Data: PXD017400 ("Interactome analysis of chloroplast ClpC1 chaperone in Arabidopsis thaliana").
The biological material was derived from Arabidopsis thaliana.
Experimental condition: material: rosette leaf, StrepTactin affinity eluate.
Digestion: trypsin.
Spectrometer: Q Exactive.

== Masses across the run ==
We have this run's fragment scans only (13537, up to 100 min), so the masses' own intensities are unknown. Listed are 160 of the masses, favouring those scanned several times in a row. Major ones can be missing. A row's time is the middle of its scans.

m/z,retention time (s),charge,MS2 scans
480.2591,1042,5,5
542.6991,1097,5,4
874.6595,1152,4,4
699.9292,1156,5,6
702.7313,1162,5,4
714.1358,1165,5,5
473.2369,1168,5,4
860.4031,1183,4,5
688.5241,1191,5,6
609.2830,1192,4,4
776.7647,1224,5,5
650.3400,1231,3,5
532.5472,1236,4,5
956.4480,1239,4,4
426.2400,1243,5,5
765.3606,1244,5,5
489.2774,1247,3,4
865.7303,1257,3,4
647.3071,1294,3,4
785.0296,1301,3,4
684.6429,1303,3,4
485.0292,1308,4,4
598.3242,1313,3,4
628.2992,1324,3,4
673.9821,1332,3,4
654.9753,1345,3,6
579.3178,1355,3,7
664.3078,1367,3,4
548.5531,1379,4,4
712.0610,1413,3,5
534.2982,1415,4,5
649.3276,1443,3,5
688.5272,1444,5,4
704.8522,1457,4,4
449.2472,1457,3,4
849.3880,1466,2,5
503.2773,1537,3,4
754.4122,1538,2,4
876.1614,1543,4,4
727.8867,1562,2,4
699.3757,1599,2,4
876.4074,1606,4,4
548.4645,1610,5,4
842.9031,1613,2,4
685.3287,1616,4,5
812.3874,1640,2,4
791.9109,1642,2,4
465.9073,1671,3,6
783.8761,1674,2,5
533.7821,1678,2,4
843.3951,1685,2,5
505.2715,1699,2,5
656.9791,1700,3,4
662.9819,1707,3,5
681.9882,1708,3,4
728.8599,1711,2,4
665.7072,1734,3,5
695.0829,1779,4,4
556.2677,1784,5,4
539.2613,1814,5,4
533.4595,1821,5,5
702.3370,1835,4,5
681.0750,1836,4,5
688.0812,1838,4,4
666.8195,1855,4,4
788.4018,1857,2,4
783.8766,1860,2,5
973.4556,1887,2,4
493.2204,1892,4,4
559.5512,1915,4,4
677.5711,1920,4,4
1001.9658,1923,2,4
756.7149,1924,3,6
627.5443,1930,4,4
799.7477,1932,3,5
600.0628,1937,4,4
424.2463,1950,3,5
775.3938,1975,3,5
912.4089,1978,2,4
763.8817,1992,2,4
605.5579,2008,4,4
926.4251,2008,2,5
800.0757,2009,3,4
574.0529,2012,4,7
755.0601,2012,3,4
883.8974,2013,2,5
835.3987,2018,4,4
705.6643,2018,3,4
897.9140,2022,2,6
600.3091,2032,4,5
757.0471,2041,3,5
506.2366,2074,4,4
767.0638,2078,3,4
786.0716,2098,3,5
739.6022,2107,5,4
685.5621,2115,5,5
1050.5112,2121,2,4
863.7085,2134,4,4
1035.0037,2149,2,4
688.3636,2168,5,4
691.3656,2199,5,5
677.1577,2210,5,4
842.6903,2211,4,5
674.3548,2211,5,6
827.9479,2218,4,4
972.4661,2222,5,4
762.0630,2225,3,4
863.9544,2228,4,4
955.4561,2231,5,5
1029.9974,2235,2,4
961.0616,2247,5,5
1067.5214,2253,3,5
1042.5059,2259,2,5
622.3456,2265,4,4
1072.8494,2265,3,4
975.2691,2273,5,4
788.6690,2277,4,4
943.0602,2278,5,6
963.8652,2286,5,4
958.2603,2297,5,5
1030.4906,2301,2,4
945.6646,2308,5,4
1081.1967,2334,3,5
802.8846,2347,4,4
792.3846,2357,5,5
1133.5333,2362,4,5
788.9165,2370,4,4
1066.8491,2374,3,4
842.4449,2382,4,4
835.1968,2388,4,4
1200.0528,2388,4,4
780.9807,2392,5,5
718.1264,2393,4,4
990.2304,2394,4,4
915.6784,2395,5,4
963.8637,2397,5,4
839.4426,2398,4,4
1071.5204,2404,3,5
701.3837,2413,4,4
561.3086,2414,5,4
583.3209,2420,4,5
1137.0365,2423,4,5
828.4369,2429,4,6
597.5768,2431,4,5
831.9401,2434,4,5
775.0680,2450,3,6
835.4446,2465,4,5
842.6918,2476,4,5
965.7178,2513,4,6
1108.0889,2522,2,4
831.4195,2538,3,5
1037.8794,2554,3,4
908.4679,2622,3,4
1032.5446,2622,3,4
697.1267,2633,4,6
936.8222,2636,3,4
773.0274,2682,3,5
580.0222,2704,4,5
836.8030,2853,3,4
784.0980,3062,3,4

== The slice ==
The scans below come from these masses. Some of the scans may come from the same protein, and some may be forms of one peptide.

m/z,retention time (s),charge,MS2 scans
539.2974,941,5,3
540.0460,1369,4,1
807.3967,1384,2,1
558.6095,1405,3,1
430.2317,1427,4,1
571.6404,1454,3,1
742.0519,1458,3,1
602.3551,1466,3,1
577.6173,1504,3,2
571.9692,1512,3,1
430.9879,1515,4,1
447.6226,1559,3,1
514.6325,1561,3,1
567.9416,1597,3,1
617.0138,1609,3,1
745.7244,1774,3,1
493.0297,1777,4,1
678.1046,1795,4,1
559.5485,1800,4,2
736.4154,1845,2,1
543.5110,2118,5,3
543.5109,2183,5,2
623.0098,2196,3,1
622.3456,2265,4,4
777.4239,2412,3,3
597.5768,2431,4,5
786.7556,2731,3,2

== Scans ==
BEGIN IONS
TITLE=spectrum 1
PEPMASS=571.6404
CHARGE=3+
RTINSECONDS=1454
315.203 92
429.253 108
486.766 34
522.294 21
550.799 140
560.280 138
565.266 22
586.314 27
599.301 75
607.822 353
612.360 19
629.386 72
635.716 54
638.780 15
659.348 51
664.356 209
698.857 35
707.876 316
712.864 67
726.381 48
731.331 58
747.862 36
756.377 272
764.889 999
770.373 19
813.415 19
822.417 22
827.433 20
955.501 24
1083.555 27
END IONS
Peptide candidates: {"AINSLNGADLDGRQIR": "99%"}
Labelled peaks: 429.253 -> y7²⁺ | 486.766 -> y8²⁺ | 550.799 -> y10²⁺ | 599.301 -> y11-NH3²⁺ | 607.822 -> y11²⁺ | 612.360 -> y5-NH3 | 629.386 -> y5 | 664.356 -> y12²⁺ | 698.857 -> y13-H2O²⁺ | 707.876 -> y13²⁺ | 756.377 -> y14-NH3²⁺ | 764.889 -> y14²⁺ | 955.501 -> y8-NH3 | 1083.555 -> y10-NH3

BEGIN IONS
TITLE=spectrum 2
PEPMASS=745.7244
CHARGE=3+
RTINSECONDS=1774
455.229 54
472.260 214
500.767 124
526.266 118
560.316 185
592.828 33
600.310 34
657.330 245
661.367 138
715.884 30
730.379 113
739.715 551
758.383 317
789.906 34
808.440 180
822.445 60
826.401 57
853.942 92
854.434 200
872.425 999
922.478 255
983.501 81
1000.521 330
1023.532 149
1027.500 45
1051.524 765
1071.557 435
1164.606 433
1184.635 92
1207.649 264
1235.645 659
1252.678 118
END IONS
Peptide candidates: {"IRDYLFNELAKNTGQPAER": "99%"}
Labelled peaks: 455.229 -> y4-NH3 | 472.260 -> y4 | 500.767 -> y9²⁺ | 526.266 -> b8²⁺ | 592.828 -> y11²⁺ | 600.310 -> y5 | 657.330 -> y6 | 661.367 -> b5 | 730.379 -> b12-H2O²⁺ | 739.715 -> parent-H2O³⁺ | 758.383 -> y7 | 789.906 -> b13²⁺ | 808.440 -> b6 | 872.425 -> y8 | 922.478 -> b7 | 983.501 -> y17²⁺ | 1000.521 -> y9 | 1023.532 -> a8 | 1051.524 -> b8 | 1071.557 -> y10 | 1164.606 -> b9 | 1184.635 -> y11 | 1207.649 -> a10 | 1235.645 -> b10

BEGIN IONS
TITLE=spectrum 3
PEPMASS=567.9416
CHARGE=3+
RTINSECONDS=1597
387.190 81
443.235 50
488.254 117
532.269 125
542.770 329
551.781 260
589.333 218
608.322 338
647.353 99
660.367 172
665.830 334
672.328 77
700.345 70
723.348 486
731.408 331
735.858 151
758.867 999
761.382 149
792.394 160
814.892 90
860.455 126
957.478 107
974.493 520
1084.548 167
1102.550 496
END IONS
Peptide candidates: {"GQADDIQNEAKELS(fo)R": "85%"}
Labelled peaks: 532.269 -> y4 | 542.770 -> y9-H2O²⁺ | 551.781 -> y9²⁺ | 608.322 -> y10²⁺ | 660.367 -> y5 | 665.830 -> y11²⁺ | 723.348 -> y12²⁺ | 731.408 -> y6 | 758.867 -> y13²⁺ | 860.455 -> y7 | 957.478 -> y8-NH3 | 974.493 -> y8 | 1084.548 -> y9-H2O | 1102.550 -> y9

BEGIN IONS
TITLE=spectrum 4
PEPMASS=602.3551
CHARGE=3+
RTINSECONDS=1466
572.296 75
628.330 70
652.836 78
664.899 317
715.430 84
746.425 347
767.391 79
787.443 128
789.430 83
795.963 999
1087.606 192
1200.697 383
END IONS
Peptide candidates: {"TIVYKIEDKQVIVEK": "90%"}
Labelled peaks: 664.899 -> y11²⁺ | 715.430 -> y6 | 746.425 -> y12²⁺ | 787.443 -> y13-NH3²⁺ | 795.963 -> y13²⁺ | 1087.606 -> y9 | 1200.697 -> y10

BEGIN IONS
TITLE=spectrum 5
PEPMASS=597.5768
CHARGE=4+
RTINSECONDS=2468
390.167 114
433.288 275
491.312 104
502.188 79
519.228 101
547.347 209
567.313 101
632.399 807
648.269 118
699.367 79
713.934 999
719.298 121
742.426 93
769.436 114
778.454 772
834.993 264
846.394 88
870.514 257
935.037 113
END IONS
Peptide candidates: {"(cam)-FNAEEAIEYGLIDKIVRPPR": "35%"}
Labelled peaks: 433.288 -> y7²⁺ | 502.188 -> b4-NH3 | 519.228 -> b4 | 547.347 -> y9²⁺ | 632.399 -> y11²⁺ | 648.269 -> b5 | 713.934 -> y12²⁺ | 719.298 -> b6 | 769.436 -> y13-H2O²⁺ | 778.454 -> y13²⁺ | 834.993 -> y14²⁺ | 870.514 -> y15²⁺ | 935.037 -> y16²⁺

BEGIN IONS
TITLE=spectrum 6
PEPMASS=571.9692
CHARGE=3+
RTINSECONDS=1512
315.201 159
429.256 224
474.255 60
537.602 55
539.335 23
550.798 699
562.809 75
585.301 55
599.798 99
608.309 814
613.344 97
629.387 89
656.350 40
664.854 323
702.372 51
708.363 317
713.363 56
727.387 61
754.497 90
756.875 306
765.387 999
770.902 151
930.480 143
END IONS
Relative to scan 1, this peptide measures about 0.99 Da heavier. Recurring here: scan 1's y5, y7²⁺ and y10²⁺. Shifted by that mass, divided by the ion's charge: scan 1's y11²⁺ to 608.309, y12²⁺ to 664.854, y13²⁺ to 708.363, y14²⁺ to 765.387.
Peptide candidates: {"AINSLN(deam)GADLDGRQIR": "90%"}
Labelled peaks: 315.201 -> y5²⁺ | 429.256 -> y7²⁺ | 550.798 -> y10²⁺ | 599.798 -> y11-NH3²⁺ | 608.309 -> y11²⁺ | 629.387 -> y5 | 656.350 -> y12-NH3²⁺ | 664.854 -> y12²⁺ | 708.363 -> y13²⁺ | 727.387 -> y6-NH3 | 756.875 -> y14-NH3²⁺ | 765.387 -> y14²⁺

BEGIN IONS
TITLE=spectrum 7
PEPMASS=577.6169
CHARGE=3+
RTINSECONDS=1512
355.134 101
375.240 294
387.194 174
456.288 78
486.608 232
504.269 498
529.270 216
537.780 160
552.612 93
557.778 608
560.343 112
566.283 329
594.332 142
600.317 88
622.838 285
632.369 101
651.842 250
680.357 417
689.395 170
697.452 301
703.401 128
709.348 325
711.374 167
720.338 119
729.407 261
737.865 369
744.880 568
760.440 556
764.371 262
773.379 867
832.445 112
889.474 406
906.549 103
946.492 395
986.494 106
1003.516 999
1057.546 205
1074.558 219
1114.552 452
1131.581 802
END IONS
Relative to scan 3, the neutral mass is about 29.03 Da heavier. Shifted by that mass: that scan's y5 to 689.395, y6 to 760.440, y7 to 889.474, y8 to 1003.516, y9 to 1131.581.
Peptide candidates: {"GQADDIQNEAK(cam)ELSR": "70%"}
Labelled peaks: 375.240 -> y3 | 504.269 -> y4 | 557.778 -> y9-NH3²⁺ | 566.283 -> y9²⁺ | 622.838 -> y10²⁺ | 680.357 -> y11²⁺ | 689.395 -> y5 | 737.865 -> y12²⁺ | 760.440 -> y6 | 764.371 -> y13-H2O²⁺ | 773.379 -> y13²⁺ | 889.474 -> y7 | 986.494 -> y8-NH3 | 1003.516 -> y8 | 1114.552 -> y9-NH3 | 1131.581 -> y9

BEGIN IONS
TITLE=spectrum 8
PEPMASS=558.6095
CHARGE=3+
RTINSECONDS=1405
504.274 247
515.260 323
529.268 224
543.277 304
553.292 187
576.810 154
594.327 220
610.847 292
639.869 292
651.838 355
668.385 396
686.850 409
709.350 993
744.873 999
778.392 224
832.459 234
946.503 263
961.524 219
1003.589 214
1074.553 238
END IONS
Against scan 3, the neutral mass is about 28.00 Da lighter. Moved by the same mass, divided by the ion's charge: that scan's y4 to 504.274, y7 to 832.459, y8 to 946.503, y9 to 1074.553, y10²⁺ to 594.327.
Peptide candidates: {"GQADDIQNEAKELSR": "99%"}
Labelled peaks: 504.274 -> y4 | 529.268 -> y9-NH3²⁺ | 594.327 -> y10²⁺ | 651.838 -> y11²⁺ | 709.350 -> y12²⁺ | 744.873 -> y13²⁺ | 832.459 -> y7 | 946.503 -> y8 | 1074.553 -> y9

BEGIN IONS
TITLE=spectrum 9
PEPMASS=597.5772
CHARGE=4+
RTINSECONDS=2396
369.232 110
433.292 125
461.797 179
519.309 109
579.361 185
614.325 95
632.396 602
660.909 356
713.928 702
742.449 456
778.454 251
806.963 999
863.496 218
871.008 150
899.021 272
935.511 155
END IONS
Peptide candidates: {"FNAEEAIEYGLIDK(cam)IVRPPR": "25%", "FNAEEAIEYGLID(cam)KIVRPPR": "10%"}
The peaks do not settle the modification site.
Labelled peaks (best match): 461.797 -> y7²⁺ | 519.309 -> y8²⁺ | 632.396 -> y10²⁺ | 660.909 -> y11²⁺ | 742.449 -> y12²⁺ | 806.963 -> y13²⁺ | 863.496 -> y14²⁺ | 899.021 -> y15²⁺

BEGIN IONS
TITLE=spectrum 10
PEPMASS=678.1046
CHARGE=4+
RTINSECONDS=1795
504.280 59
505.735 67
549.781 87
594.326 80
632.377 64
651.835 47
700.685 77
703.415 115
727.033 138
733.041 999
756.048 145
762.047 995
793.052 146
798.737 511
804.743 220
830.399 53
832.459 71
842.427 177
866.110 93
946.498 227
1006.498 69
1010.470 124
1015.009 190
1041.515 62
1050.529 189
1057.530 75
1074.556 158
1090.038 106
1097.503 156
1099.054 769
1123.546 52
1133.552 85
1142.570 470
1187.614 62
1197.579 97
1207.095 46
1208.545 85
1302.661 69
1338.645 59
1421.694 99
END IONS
Against scan 8, this peptide measures about 1035.58 Da heavier. Shared peaks include that scan's y4, y7, y8, y9, y10²⁺ and y11²⁺.
Peptide candidates: {"IALQSPAGAARGQADDIQNEAKELSR": "99%"}
Labelled peaks: 504.280 -> y4 | 594.326 -> y10²⁺ | 632.377 -> y5 | 651.835 -> y11²⁺ | 700.685 -> y20³⁺ | 703.415 -> y6 | 733.041 -> y21³⁺ | 762.047 -> y22³⁺ | 804.743 -> y23³⁺ | 832.459 -> y7 | 842.427 -> y24³⁺ | 866.110 -> y25³⁺ | 946.498 -> y8 | 1006.498 -> y19-NH3²⁺ | 1015.009 -> y19²⁺ | 1041.515 -> y20-H2O²⁺ | 1050.529 -> y20²⁺ | 1057.530 -> y9-NH3 | 1074.556 -> y9 | 1090.038 -> y21-H2O²⁺ | 1099.054 -> y21²⁺ | 1133.552 -> y22-H2O²⁺ | 1142.570 -> y22²⁺ | 1197.579 -> y23-H2O²⁺ | 1302.661 -> y11

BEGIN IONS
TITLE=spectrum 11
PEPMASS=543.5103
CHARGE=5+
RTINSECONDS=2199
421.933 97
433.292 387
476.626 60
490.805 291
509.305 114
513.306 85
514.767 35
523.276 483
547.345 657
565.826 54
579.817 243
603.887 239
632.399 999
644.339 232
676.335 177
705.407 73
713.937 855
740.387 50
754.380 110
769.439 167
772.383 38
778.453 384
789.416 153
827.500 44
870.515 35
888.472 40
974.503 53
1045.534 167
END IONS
Peptide candidates: {"VKRFNAEEAIEYGLIDKIVRPPR": "90%"}
Labelled peaks: 421.933 -> y11³⁺ | 433.292 -> y7²⁺ | 490.805 -> y8²⁺ | 514.767 -> b9-NH3²⁺ | 523.276 -> b9²⁺ | 547.345 -> y9²⁺ | 579.817 -> b10²⁺ | 603.887 -> y10²⁺ | 632.399 -> y11²⁺ | 644.339 -> b11²⁺ | 705.407 -> y12-NH3²⁺ | 713.937 -> y12²⁺ | 754.380 -> b13²⁺ | 769.439 -> y13-H2O²⁺ | 778.453 -> y13²⁺ | 870.515 -> y15²⁺ | 974.503 -> b8 | 1045.534 -> b9

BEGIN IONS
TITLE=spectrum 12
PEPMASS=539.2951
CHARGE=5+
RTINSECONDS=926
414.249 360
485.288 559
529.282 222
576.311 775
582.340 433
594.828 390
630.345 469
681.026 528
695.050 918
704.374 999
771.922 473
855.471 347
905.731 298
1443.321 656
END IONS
Peptide candidates: {"RKEDTPKPAQPGQAPRPAGGAPAAPRA": "90%"}
Labelled peaks: 414.249 -> b3 | 485.288 -> y5 | 529.282 -> b4 | 576.311 -> b10²⁺ | 582.340 -> y6 | 594.828 -> y13²⁺ | 630.345 -> y14²⁺ | 704.374 -> b21³⁺ | 855.471 -> b7

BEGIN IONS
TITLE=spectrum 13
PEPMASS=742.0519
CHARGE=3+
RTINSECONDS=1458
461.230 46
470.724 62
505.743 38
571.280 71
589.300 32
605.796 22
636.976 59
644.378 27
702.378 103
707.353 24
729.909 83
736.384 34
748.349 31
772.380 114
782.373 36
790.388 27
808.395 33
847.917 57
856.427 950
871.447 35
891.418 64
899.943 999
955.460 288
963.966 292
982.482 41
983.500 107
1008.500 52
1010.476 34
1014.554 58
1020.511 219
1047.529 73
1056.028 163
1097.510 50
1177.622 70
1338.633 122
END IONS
Compared with scan 10, the neutral mass is about 485.26 Da lighter. Shifted by that mass, divided by the ion's charge: that scan's y8 to 461.230 (y4 here), y9 to 589.300 (y5 here), y19²⁺ to 772.380 (y15²⁺ here), y21²⁺ to 856.427 (y17²⁺ here), y22²⁺ to 899.943 (y18²⁺ here).
Peptide candidates: {"IALQSPAGAARGQADDIQNEAK": "90%"}
Labelled peaks: 461.230 -> y4 | 571.280 -> y5-H2O | 589.300 -> y5 | 702.378 -> y6 | 736.384 -> parent-NH3³⁺ | 772.380 -> y15²⁺ | 847.917 -> y17-NH3²⁺ | 856.427 -> y17²⁺ | 891.418 -> y18-NH3²⁺ | 899.943 -> y18²⁺ | 955.460 -> y19-NH3²⁺ | 963.966 -> y19²⁺ | 1020.511 -> y20²⁺ | 1047.529 -> y21-NH3²⁺ | 1056.028 -> y21²⁺

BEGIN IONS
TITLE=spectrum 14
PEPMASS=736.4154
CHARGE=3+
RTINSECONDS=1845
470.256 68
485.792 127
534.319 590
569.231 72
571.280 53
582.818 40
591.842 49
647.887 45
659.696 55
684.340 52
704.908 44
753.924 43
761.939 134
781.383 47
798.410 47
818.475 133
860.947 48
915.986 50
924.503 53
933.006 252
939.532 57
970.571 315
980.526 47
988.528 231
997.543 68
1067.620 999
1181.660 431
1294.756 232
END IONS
Peptide candidates: {"VLQNDIDLLNPPAELEKRK as its M+2 isotope": "80%", "VLQ(deam)NDIDLLNPPAELEKRK as its M+1 isotope": "10%"}
Deamidation and a 13C precursor both add about 1 Da.
Labelled peaks (best match): 485.792 -> y8²⁺ | 534.319 -> y9²⁺ | 582.818 -> y10-NH3²⁺ | 647.887 -> y11²⁺ | 761.939 -> y13²⁺ | 781.383 -> b7-NH3 | 798.410 -> b7 | 818.475 -> y14²⁺ | 924.503 -> y16-NH3²⁺ | 933.006 -> y16²⁺ | 970.571 -> y8 | 988.528 -> y17-NH3²⁺ | 1067.620 -> y9 | 1181.660 -> y10 | 1294.756 -> y11

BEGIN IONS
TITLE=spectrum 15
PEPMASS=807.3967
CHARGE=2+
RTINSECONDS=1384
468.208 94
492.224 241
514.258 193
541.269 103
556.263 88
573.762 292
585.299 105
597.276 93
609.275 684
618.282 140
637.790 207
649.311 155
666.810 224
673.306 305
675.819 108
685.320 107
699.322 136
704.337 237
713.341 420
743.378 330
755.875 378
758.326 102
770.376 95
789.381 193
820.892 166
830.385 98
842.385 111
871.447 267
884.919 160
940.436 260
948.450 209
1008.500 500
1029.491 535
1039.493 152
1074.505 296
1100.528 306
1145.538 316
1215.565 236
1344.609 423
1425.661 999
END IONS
Peptide candidates: {"(fo)-IKEDAPRQDESAGLG": "70%", "IK(fo)EDAPRQDESAGLG": "15%"}
The peaks do not settle the modification site.
Labelled peaks (best match): 514.258 -> b4 | 541.269 -> b9²⁺ | 585.299 -> b5 | 597.276 -> b10-NH3²⁺ | 649.311 -> b11²⁺ | 675.819 -> b12-H2O²⁺ | 704.337 -> b13-H2O²⁺ | 713.341 -> b13²⁺ | 758.326 -> y8-H2O | 1029.491 -> y10 | 1100.528 -> y11 | 1215.565 -> y12 | 1344.609 -> y13 | 1425.661 -> b13

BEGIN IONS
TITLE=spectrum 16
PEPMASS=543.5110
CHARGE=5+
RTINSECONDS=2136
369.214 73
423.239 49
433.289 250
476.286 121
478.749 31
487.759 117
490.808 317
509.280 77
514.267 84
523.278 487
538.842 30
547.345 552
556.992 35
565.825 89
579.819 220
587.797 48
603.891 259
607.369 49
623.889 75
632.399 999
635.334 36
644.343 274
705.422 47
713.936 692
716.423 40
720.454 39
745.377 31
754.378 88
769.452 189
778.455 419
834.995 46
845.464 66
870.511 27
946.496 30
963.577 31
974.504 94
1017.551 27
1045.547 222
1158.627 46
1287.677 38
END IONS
Same precursor as scan 11. The peaks in common include that scan's y7²⁺, y8²⁺, y9²⁺, y10²⁺, y11²⁺, y12²⁺, y13²⁺ and y15²⁺.
Peptide candidates: {"VKRFNAEEAIEYGLIDKIVRPPR": "99%"}
Labelled peaks: 423.239 -> b7²⁺ | 433.289 -> y7²⁺ | 476.286 -> y12³⁺ | 478.749 -> b8-H2O²⁺ | 487.759 -> b8²⁺ | 490.808 -> y8²⁺ | 514.267 -> b9-H2O²⁺ | 523.278 -> b9²⁺ | 538.842 -> y9-NH3²⁺ | 547.345 -> y9²⁺ | 556.992 -> y14³⁺ | 579.819 -> b10²⁺ | 603.891 -> y10²⁺ | 607.369 -> y5-NH3 | 623.889 -> y11-NH3²⁺ | 632.399 -> y11²⁺ | 635.334 -> b11-H2O²⁺ | 644.343 -> b11²⁺ | 705.422 -> y12-NH3²⁺ | 713.936 -> y12²⁺ | 716.423 -> b6 | 720.454 -> y6-NH3 | 745.377 -> b13-H2O²⁺ | 754.378 -> b13²⁺ | 769.452 -> y13-H2O²⁺ | 778.455 -> y13²⁺ | 834.995 -> y14²⁺ | 845.464 -> b7 | 870.511 -> y15²⁺ | 963.577 -> y8-NH3 | 974.504 -> b8 | 1017.551 -> a9 | 1045.547 -> b9 | 1158.627 -> b10 | 1287.677 -> b11

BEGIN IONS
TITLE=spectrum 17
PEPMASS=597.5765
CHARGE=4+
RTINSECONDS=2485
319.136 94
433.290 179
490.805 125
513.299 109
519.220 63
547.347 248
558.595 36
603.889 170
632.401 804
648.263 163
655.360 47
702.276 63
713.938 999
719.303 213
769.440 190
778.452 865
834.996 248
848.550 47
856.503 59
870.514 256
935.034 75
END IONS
Compared with scan 11, the neutral mass is about 326.24 Da lighter. The peaks in common include that scan's y7²⁺, y8²⁺, y9²⁺, y10²⁺, y11²⁺, y12²⁺, y13²⁺ and y15²⁺. Moved by the same mass: scan 11's b8 to 648.263 (b5 here), b9 to 719.303 (b6 here).
Peptide candidates: {"(cam)-FNAEEAIEYGLIDKIVRPPR": "70%"}
Labelled peaks: 433.290 -> y7²⁺ | 490.805 -> y8²⁺ | 519.220 -> b4 | 547.347 -> y9²⁺ | 603.889 -> y10²⁺ | 632.401 -> y11²⁺ | 648.263 -> b5 | 702.276 -> b6-NH3 | 713.938 -> y12²⁺ | 719.303 -> b6 | 769.440 -> y13-H2O²⁺ | 778.452 -> y13²⁺ | 834.996 -> y14²⁺ | 848.550 -> y7-NH3 | 870.514 -> y15²⁺ | 935.034 -> y16²⁺

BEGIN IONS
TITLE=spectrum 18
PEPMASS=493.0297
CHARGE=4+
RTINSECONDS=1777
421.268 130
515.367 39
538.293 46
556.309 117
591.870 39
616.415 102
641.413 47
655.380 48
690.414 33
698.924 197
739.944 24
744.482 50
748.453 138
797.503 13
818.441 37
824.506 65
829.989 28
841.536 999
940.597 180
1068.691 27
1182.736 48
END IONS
Peptide candidates: {"FYYVDVNKVPQTLVKR": "99%"}
Labelled peaks: 421.268 -> y7²⁺ | 515.367 -> y4 | 591.870 -> y10²⁺ | 616.415 -> y5 | 641.413 -> y11²⁺ | 690.414 -> y12-NH3²⁺ | 698.924 -> y12²⁺ | 739.944 -> y13-NH3²⁺ | 744.482 -> y6 | 748.453 -> y13²⁺ | 824.506 -> y7-NH3 | 829.989 -> y14²⁺ | 841.536 -> y7 | 940.597 -> y8 | 1068.691 -> y9 | 1182.736 -> y10

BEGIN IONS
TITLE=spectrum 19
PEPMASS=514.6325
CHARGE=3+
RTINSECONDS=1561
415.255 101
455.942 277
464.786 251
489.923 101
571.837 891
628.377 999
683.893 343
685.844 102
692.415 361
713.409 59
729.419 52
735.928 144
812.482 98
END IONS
Peptide candidates: {"ASQLDVVVTNRLAR": "90%"}
Labelled peaks: 415.255 -> y7²⁺ | 464.786 -> y8²⁺ | 571.837 -> y10²⁺ | 628.377 -> y11²⁺ | 683.893 -> y12-NH3²⁺ | 692.415 -> y12²⁺ | 713.409 -> y6-NH3 | 735.928 -> y13²⁺ | 812.482 -> y7-NH3

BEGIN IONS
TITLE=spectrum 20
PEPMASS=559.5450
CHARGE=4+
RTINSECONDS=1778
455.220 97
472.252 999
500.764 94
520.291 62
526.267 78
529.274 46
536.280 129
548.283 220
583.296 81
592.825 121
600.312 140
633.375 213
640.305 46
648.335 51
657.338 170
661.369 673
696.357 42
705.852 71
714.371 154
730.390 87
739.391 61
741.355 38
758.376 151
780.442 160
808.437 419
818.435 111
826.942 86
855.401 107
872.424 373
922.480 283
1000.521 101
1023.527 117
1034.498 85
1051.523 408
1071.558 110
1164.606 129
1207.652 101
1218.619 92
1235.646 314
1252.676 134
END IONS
The same neutral mass as scan 2, in a different charge state and at about the same time. Shared peaks include scan 2's y5, y6, y7, y8, y9, y9²⁺, y10 and y11²⁺.
Peptide candidates: {"IRDYLFNELAKNTGQPAER": "99%"}
Labelled peaks: 472.252 -> y4 | 500.764 -> y9²⁺ | 520.291 -> a4 | 526.267 -> b8²⁺ | 536.280 -> y10²⁺ | 548.283 -> b4 | 592.825 -> y11²⁺ | 600.312 -> y5 | 633.375 -> a5 | 640.305 -> y6-NH3 | 648.335 -> y12-H2O²⁺ | 657.338 -> y6 | 661.369 -> b5 | 705.852 -> y13-NH3²⁺ | 714.371 -> y13²⁺ | 730.390 -> b12-H2O²⁺ | 739.391 -> b12²⁺ | 741.355 -> y7-NH3 | 758.376 -> y7 | 780.442 -> a6 | 808.437 -> b6 | 818.435 -> b14²⁺ | 855.401 -> y8-NH3 | 872.424 -> y8 | 922.480 -> b7 | 1000.521 -> y9 | 1023.527 -> a8 | 1034.498 -> b8-NH3 | 1051.523 -> b8 | 1071.558 -> y10 | 1164.606 -> b9 | 1207.652 -> a10 | 1218.619 -> b10-NH3 | 1235.646 -> b10

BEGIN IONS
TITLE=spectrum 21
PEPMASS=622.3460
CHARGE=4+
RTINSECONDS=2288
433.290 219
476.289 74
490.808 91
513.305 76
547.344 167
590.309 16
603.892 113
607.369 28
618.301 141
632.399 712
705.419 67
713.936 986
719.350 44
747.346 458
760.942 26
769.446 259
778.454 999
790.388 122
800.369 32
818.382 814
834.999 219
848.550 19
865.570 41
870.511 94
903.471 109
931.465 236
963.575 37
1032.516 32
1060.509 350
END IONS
Compared with scan 11, this peptide measures about 227.16 Da lighter. Shared peaks include that scan's y7²⁺, y8²⁺, y9²⁺, y10²⁺, y11²⁺, y12²⁺, y13²⁺ and y15²⁺. Moved by the same mass: that scan's b8 to 747.346 (b6 here), b9 to 818.382 (b7 here).
Peptide candidates: {"RFNAEEAIEYGLIDKIVRPPR": "99%"}
Labelled peaks: 433.290 -> y7²⁺ | 476.289 -> y12³⁺ | 490.808 -> y8²⁺ | 547.344 -> y9²⁺ | 590.309 -> a5 | 603.892 -> y10²⁺ | 607.369 -> y5-NH3 | 618.301 -> b5 | 632.399 -> y11²⁺ | 705.419 -> y12-NH3²⁺ | 713.936 -> y12²⁺ | 719.350 -> a6 | 747.346 -> b6 | 769.446 -> y13-H2O²⁺ | 778.454 -> y13²⁺ | 790.388 -> a7 | 800.369 -> b7-H2O | 818.382 -> b7 | 834.999 -> y14²⁺ | 848.550 -> y7-NH3 | 865.570 -> y7 | 870.511 -> y15²⁺ | 903.471 -> a8 | 931.465 -> b8 | 963.575 -> y8-NH3 | 1032.516 -> a9 | 1060.509 -> b9

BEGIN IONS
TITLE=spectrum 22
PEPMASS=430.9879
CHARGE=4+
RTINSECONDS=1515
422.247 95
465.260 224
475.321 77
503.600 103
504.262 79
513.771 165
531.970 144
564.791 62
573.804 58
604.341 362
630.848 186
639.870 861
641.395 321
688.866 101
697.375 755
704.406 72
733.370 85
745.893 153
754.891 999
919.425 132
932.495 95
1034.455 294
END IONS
Peptide candidates: {"LVDDASRFLNDKVTK": "90%"}
Labelled peaks: 465.260 -> y12³⁺ | 475.321 -> y4 | 503.600 -> y13³⁺ | 604.341 -> y10²⁺ | 630.848 -> y11-H2O²⁺ | 639.870 -> y11²⁺ | 688.866 -> y12-NH3²⁺ | 697.375 -> y12²⁺ | 704.406 -> y6 | 745.893 -> y13-H2O²⁺ | 754.891 -> y13²⁺

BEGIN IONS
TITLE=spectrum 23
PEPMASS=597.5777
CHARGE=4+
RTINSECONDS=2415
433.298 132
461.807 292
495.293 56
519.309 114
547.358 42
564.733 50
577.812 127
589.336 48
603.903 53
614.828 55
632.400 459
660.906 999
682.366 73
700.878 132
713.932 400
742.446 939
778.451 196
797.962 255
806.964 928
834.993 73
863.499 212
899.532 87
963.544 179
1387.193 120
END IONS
Peptide candidates: {"FNAEEAIEYGLIDK(cam)IVRPPR": "30%", "FNAEEAIEYGLID(cam)KIVRPPR": "5%"}
The peaks do not settle the modification site.
Labelled peaks (best match): 461.807 -> y7²⁺ | 495.293 -> y12³⁺ | 519.309 -> y8²⁺ | 632.400 -> y10²⁺ | 660.906 -> y11²⁺ | 742.446 -> y12²⁺ | 797.962 -> y13-H2O²⁺ | 806.964 -> y13²⁺ | 863.499 -> y14²⁺ | 963.544 -> y16²⁺

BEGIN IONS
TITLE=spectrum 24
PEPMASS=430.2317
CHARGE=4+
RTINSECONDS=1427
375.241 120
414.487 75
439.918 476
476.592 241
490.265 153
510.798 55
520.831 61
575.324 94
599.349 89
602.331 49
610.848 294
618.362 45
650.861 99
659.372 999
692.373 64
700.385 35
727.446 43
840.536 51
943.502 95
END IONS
Peptide candidates: {"NTGQPAERVFKDLSR": "99%"}
Labelled peaks: 375.241 -> y3 | 439.918 -> y11³⁺ | 490.265 -> y4 | 510.798 -> y8²⁺ | 575.324 -> y9²⁺ | 602.331 -> y10-NH3²⁺ | 610.848 -> y10²⁺ | 618.362 -> y5 | 650.861 -> y11-NH3²⁺ | 659.372 -> y11²⁺ | 700.385 -> int PAERVF

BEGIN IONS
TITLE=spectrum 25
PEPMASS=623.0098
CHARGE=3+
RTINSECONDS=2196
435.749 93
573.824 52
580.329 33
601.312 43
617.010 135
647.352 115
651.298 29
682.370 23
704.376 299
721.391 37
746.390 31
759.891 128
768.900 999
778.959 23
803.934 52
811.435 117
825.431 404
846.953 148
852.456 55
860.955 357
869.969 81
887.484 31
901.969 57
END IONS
Peptide candidates: {"ELSRIRDYLFNELAK": "99%"}
Labelled peaks: 435.749 -> b7²⁺ | 573.824 -> b9²⁺ | 617.010 -> parent-H2O³⁺ | 647.352 -> b10²⁺ | 682.370 -> y11-H2O²⁺ | 704.376 -> b11²⁺ | 721.391 -> y6 | 759.891 -> b12-H2O²⁺ | 768.900 -> b12²⁺ | 803.934 -> y13-H2O²⁺ | 825.431 -> b13²⁺ | 852.456 -> b7-H2O | 860.955 -> b14²⁺

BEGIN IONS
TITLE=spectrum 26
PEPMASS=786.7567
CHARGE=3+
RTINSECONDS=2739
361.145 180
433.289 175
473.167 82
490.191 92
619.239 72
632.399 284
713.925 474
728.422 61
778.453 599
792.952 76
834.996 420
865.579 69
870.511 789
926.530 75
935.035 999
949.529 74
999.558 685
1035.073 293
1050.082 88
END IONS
Peptide candidates: {"(fo)-FNAEEAIEYGLIDKIVRPPR": "35%"}
Labelled peaks: 361.145 -> b3 | 433.289 -> y7²⁺ | 473.167 -> b4-NH3 | 490.191 -> b4 | 619.239 -> b5 | 632.399 -> y11²⁺ | 713.925 -> y12²⁺ | 778.453 -> y13²⁺ | 834.996 -> y14²⁺ | 865.579 -> y7 | 870.511 -> y15²⁺ | 926.530 -> y16-NH3²⁺ | 935.035 -> y16²⁺ | 999.558 -> y17²⁺ | 1035.073 -> y18²⁺

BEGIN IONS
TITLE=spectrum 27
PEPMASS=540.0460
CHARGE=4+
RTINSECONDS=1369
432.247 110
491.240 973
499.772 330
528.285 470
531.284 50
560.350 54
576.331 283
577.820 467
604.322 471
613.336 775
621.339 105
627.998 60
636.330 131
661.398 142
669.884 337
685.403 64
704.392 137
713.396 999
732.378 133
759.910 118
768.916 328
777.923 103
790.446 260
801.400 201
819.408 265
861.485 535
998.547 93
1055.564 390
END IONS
Peptide candidates: {"RGYNIQSLAVGHAETKGISR": "99%"}
Labelled peaks: 491.240 -> b4 | 499.772 -> y9²⁺ | 528.285 -> y10²⁺ | 560.350 -> y5 | 576.331 -> a5 | 577.820 -> y11²⁺ | 604.322 -> b5 | 613.336 -> y12²⁺ | 661.398 -> y6 | 669.884 -> y13²⁺ | 704.392 -> y14-H2O²⁺ | 713.396 -> y14²⁺ | 732.378 -> b6 | 768.916 -> y15-NH3²⁺ | 790.446 -> y7 | 801.400 -> b7-H2O | 819.408 -> b7 | 861.485 -> y8 | 998.547 -> y9 | 1055.564 -> y10

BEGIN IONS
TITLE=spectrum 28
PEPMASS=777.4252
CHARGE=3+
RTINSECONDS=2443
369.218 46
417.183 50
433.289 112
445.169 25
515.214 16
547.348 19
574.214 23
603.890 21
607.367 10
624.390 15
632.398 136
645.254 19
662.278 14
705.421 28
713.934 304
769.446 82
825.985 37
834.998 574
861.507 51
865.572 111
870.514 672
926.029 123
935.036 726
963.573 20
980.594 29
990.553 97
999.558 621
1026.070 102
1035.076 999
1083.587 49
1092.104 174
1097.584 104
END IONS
Against scan 21, this peptide measures about 156.10 Da lighter. The peaks in common include scan 21's y7, y7²⁺, y9²⁺, y10²⁺, y11²⁺, y12²⁺, y14²⁺ and y15²⁺. Shifted by that mass: that scan's b7 to 662.278 (b6 here).
Peptide candidates: {"FNAEEAIEYGLIDKIVRPPR": "99%"}
Labelled peaks: 369.218 -> y3 | 433.289 -> y7²⁺ | 445.169 -> b4-NH3 | 547.348 -> y9²⁺ | 574.214 -> b5-NH3 | 603.890 -> y10²⁺ | 607.367 -> y5-NH3 | 624.390 -> y5 | 632.398 -> y11²⁺ | 645.254 -> b6-NH3 | 662.278 -> b6 | 705.421 -> y12-NH3²⁺ | 713.934 -> y12²⁺ | 769.446 -> y13-H2O²⁺ | 825.985 -> y14-H2O²⁺ | 834.998 -> y14²⁺ | 861.507 -> y15-H2O²⁺ | 865.572 -> y7 | 870.514 -> y15²⁺ | 926.029 -> y16-H2O²⁺ | 935.036 -> y16²⁺ | 963.573 -> y8-NH3 | 980.594 -> y8 | 990.553 -> y17-H2O²⁺ | 999.558 -> y17²⁺ | 1026.070 -> y18-H2O²⁺ | 1035.076 -> y18²⁺ | 1083.587 -> y19-NH3²⁺ | 1092.104 -> y19²⁺

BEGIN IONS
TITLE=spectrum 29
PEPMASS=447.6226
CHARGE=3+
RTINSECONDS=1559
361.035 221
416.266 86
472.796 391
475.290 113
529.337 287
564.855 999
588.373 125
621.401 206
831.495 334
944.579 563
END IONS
Peptide candidates: {"VIAILDKIKAEK": "99%"}
Labelled peaks: 472.796 -> y8²⁺ | 475.290 -> y4 | 529.337 -> y9²⁺ | 564.855 -> y10²⁺ | 588.373 -> y5 | 621.401 -> y11²⁺ | 831.495 -> y7 | 944.579 -> y8

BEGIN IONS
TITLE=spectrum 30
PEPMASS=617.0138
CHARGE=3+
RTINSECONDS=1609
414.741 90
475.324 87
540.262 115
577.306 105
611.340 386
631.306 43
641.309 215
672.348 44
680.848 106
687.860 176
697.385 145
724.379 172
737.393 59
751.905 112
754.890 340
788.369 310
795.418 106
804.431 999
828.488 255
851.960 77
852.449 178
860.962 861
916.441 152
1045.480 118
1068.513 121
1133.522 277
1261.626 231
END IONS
Against scan 22, the neutral mass is about 128.10 Da heavier. Shared peaks include scan 22's y4, y12²⁺ and y13²⁺.
Peptide candidates: {"KLVDDASRFLNDKVTK": "90%"}
Labelled peaks: 475.324 -> y4 | 611.340 -> parent-NH3³⁺ | 687.860 -> b12²⁺ | 697.385 -> y12²⁺ | 751.905 -> b13²⁺ | 754.890 -> y13²⁺ | 795.418 -> y14-H2O²⁺ | 804.431 -> y14²⁺ | 851.960 -> b15²⁺ | 852.449 -> y15-NH3²⁺ | 860.962 -> y15²⁺

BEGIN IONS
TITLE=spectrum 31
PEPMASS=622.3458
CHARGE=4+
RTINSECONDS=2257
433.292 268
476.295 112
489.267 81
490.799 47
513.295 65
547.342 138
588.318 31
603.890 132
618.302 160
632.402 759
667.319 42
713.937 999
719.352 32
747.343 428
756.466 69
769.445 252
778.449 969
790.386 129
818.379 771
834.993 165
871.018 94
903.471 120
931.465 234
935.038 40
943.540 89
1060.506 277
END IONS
Same precursor as scan 21. Shared peaks include that scan's y8²⁺, y9²⁺, y10²⁺, y11²⁺, y12²⁺, y12³⁺, y13²⁺ and y14²⁺.
Peptide candidates: {"RFNAEEAIEYGLIDKIVRPPR": "99%"}
Labelled peaks: 433.292 -> y7²⁺ | 476.295 -> y12³⁺ | 490.799 -> y8²⁺ | 547.342 -> y9²⁺ | 603.890 -> y10²⁺ | 618.302 -> b5 | 632.402 -> y11²⁺ | 713.937 -> y12²⁺ | 719.352 -> a6 | 747.343 -> b6 | 769.445 -> y13-H2O²⁺ | 778.449 -> y13²⁺ | 790.386 -> a7 | 818.379 -> b7 | 834.993 -> y14²⁺ | 903.471 -> a8 | 931.465 -> b8 | 935.038 -> y16²⁺ | 1060.506 -> b9

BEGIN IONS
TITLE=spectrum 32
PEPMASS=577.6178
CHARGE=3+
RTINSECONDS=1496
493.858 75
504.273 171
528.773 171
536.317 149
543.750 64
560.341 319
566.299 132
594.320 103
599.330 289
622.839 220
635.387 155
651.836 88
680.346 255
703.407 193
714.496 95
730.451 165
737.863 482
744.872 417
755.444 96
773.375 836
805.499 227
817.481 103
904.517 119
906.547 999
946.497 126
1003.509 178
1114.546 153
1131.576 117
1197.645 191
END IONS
Relative to scan 8, this peptide measures about 57.02 Da heavier. The peaks in common include that scan's y4. Moved by the same mass, divided by the ion's charge: that scan's y8 to 1003.509, y9 to 1131.576, y10²⁺ to 622.839, y11²⁺ to 680.346, y12²⁺ to 737.863.
Peptide candidates: {"GQADDIQNE(cam)AKELSR": "60%", "GQADDIQNEAK(cam)ELSR": "5%"}
The peaks do not settle the modification site.
Labelled peaks (best match): 504.273 -> y4 | 566.299 -> y9²⁺ | 622.839 -> y10²⁺ | 680.346 -> y11²⁺ | 703.407 -> y6 | 737.863 -> y12²⁺ | 773.375 -> y13²⁺ | 1003.509 -> y8 | 1114.546 -> y9-NH3 | 1131.576 -> y9

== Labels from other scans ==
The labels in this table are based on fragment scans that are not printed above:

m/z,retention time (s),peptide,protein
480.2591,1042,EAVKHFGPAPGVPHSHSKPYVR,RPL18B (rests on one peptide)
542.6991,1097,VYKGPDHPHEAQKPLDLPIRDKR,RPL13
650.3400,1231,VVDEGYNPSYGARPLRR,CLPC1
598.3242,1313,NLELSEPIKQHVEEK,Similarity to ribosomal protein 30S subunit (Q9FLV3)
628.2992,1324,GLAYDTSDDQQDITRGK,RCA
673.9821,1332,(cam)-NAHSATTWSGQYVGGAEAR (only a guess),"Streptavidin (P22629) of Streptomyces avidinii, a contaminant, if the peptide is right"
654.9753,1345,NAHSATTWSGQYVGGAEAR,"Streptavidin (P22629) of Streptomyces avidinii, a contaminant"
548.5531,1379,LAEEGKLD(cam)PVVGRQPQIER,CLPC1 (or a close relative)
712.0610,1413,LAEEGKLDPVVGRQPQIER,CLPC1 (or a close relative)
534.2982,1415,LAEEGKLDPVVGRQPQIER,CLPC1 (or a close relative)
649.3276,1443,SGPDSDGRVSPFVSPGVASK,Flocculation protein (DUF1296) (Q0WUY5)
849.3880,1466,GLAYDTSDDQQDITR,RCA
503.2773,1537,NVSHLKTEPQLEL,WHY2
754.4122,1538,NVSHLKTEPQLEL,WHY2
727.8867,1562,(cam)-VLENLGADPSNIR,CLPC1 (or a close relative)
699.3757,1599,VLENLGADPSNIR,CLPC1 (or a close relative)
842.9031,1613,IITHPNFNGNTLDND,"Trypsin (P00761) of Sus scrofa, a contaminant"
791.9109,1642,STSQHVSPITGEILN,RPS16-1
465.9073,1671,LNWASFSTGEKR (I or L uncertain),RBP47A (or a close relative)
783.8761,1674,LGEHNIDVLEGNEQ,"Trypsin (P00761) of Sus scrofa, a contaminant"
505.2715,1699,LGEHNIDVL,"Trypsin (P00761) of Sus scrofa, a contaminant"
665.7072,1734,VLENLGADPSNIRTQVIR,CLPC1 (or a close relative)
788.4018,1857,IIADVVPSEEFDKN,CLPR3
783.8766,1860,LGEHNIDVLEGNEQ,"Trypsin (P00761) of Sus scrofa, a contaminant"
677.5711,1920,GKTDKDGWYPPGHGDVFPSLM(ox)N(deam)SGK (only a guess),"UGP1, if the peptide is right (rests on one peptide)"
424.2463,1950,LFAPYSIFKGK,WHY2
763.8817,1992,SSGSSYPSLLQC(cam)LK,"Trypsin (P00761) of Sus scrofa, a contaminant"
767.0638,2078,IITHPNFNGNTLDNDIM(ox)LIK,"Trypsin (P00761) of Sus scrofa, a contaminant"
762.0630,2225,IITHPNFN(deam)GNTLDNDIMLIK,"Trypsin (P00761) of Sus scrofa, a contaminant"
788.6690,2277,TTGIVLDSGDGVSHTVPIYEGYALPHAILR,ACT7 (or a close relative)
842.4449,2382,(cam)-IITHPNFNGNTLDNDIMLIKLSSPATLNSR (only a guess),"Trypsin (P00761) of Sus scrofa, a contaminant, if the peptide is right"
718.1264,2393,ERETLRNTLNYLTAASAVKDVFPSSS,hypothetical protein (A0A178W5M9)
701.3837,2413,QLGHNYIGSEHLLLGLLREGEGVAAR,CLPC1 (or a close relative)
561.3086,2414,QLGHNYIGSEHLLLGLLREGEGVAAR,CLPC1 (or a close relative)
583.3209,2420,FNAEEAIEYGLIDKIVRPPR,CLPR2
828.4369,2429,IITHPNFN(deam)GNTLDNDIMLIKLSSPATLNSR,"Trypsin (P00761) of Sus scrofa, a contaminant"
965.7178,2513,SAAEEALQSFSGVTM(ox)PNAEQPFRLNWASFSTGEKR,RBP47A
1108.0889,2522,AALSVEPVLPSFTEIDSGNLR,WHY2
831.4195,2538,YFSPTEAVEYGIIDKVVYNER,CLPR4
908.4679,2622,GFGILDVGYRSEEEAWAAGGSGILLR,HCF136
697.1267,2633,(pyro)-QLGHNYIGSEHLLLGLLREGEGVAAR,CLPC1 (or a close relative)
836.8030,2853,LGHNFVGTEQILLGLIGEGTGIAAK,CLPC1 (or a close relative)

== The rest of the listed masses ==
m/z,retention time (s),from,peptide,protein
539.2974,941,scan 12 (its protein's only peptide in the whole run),RKEDTPKPAQPGQAPRPAGGAPAAPRA,RPS26C (rests on one peptide)
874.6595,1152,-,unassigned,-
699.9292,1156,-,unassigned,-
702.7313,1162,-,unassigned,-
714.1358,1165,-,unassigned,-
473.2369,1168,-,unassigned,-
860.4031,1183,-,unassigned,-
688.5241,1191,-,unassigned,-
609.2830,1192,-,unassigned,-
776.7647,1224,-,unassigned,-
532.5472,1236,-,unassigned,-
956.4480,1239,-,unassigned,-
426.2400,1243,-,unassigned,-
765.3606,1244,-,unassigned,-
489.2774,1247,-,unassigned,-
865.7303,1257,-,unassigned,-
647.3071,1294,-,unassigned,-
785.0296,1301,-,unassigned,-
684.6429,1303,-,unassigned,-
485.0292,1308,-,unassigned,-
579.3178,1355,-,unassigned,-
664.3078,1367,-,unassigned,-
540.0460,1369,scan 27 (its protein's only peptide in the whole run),RGYNIQSLAVGHAETKGISR,AHASS1 (rests on one peptide)
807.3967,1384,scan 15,(fo)-IKEDAPRQDESAGLG (site uncertain),CLPR2
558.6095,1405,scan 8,GQADDIQNEAKELSR,CLPR2
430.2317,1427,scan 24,NTGQPAERVFKDLSR,CLPR2
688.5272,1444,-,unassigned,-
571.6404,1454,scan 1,AINSLNGADLDGRQIR,CP29A
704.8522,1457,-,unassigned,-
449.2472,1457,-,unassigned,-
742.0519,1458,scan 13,IALQSPAGAARGQADDIQNEAK,CLPR2
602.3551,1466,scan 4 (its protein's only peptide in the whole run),TIVYKIEDKQVIVEK,ADF2 (rests on one peptide)
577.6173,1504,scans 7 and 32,GQADDIQNEAK(cam)ELSR (uncertain),"CLPR2, if the peptide is right"
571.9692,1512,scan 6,AINSLN(deam)GADLDGRQIR,CP29A
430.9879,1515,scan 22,LVDDASRFLNDKVTK,HSP70-6 (or a close relative)
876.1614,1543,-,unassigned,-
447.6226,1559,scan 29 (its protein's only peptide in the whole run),VIAILDKIKAEK,At4g34730 (rests on one peptide)
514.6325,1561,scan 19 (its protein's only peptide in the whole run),ASQLDVVVTNRLAR,RPL32A (rests on one peptide)
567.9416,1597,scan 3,GQADDIQNEAKELS(fo)R,CLPR2
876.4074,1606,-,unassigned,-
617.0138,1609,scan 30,KLVDDASRFLNDKVTK,HSP70-6 (or a close relative)
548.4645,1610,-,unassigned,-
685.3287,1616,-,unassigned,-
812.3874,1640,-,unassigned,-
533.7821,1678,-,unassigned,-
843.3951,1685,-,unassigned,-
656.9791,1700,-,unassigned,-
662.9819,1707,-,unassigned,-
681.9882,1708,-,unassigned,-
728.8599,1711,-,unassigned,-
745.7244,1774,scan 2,IRDYLFNELAKNTGQPAER,CLPR2
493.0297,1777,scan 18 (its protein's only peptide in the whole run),FYYVDVNKVPQTLVKR,WCRKC1 (rests on one peptide)
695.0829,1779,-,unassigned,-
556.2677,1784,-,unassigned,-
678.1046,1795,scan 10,IALQSPAGAARGQADDIQNEAKELSR,CLPR2
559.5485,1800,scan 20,IRDYLFNELAKNTGQPAER,CLPR2
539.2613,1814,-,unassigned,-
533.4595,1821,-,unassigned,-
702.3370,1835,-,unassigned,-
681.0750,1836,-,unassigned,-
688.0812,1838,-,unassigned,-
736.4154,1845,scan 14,VLQNDIDLLNPPAELEKRK as its M+2 isotope (uncertain),RPS27A (or a close relative)
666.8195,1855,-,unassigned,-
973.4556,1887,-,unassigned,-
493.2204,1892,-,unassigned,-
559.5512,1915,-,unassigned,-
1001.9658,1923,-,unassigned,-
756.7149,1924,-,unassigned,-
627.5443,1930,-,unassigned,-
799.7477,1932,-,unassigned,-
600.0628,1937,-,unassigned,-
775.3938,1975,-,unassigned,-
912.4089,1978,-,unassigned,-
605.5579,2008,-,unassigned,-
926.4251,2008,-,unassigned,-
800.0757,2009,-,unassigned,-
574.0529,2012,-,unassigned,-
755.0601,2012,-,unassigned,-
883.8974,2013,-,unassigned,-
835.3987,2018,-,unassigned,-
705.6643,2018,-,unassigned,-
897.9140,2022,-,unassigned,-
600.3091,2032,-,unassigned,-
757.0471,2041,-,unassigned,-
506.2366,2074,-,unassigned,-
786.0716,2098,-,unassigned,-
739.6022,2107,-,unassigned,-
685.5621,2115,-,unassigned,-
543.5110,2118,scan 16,VKRFNAEEAIEYGLIDKIVRPPR,CLPR2
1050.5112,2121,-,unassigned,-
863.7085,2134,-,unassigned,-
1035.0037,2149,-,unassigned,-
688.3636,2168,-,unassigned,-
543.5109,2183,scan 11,VKRFNAEEAIEYGLIDKIVRPPR,CLPR2
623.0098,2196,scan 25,ELSRIRDYLFNELAK,CLPR2
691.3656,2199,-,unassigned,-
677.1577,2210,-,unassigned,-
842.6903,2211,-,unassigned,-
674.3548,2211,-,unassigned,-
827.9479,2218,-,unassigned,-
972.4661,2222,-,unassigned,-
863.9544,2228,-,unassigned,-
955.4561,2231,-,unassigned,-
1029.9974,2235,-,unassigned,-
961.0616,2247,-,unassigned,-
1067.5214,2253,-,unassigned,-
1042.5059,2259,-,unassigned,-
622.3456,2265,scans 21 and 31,RFNAEEAIEYGLIDKIVRPPR,CLPR2
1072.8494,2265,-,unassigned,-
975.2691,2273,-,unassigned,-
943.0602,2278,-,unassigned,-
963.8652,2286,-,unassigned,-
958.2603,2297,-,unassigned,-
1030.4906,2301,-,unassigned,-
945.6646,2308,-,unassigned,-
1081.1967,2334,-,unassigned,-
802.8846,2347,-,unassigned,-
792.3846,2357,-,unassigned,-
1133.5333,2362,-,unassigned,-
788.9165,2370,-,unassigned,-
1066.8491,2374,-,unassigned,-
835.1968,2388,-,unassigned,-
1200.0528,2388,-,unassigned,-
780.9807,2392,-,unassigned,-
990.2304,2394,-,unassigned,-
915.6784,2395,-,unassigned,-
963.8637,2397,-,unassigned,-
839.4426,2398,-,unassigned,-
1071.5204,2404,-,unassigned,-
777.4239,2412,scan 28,FNAEEAIEYGLIDKIVRPPR,CLPR2
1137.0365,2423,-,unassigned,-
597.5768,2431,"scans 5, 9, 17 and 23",(cam)-FNAEEAIEYGLIDKIVRPPR (uncertain),"CLPR2, if the peptide is right"
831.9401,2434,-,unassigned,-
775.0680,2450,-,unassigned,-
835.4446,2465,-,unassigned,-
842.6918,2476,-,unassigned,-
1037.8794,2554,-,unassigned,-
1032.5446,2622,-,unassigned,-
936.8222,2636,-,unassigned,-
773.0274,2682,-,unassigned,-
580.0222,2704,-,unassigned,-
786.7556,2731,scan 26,(fo)-FNAEEAIEYGLIDKIVRPPR (only a guess),"CLPR2, if the peptide is right"
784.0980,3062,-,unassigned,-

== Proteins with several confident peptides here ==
- Scans 2, 3, 8, 10, 11, 13, 15, 16, 20, 21, 24, 25, 28 and 31: 10 peptides of ATP-dependent Clp protease proteolytic subunit-related protein 2, chloroplastic (CLPR2, Q9XJ36). These scans cover residues 190-279 of its 279 residues. Scans 5, 7, 9, 17, 23, 26 and 32 may belong here too.
- Scans 22 and 30: 2 peptides of Heat shock 70 kDa protein 6, chloroplastic (HSP70-6, Q9STW6). These scans cover residues 198-213 of its 718 residues. Each could also come from a close relative.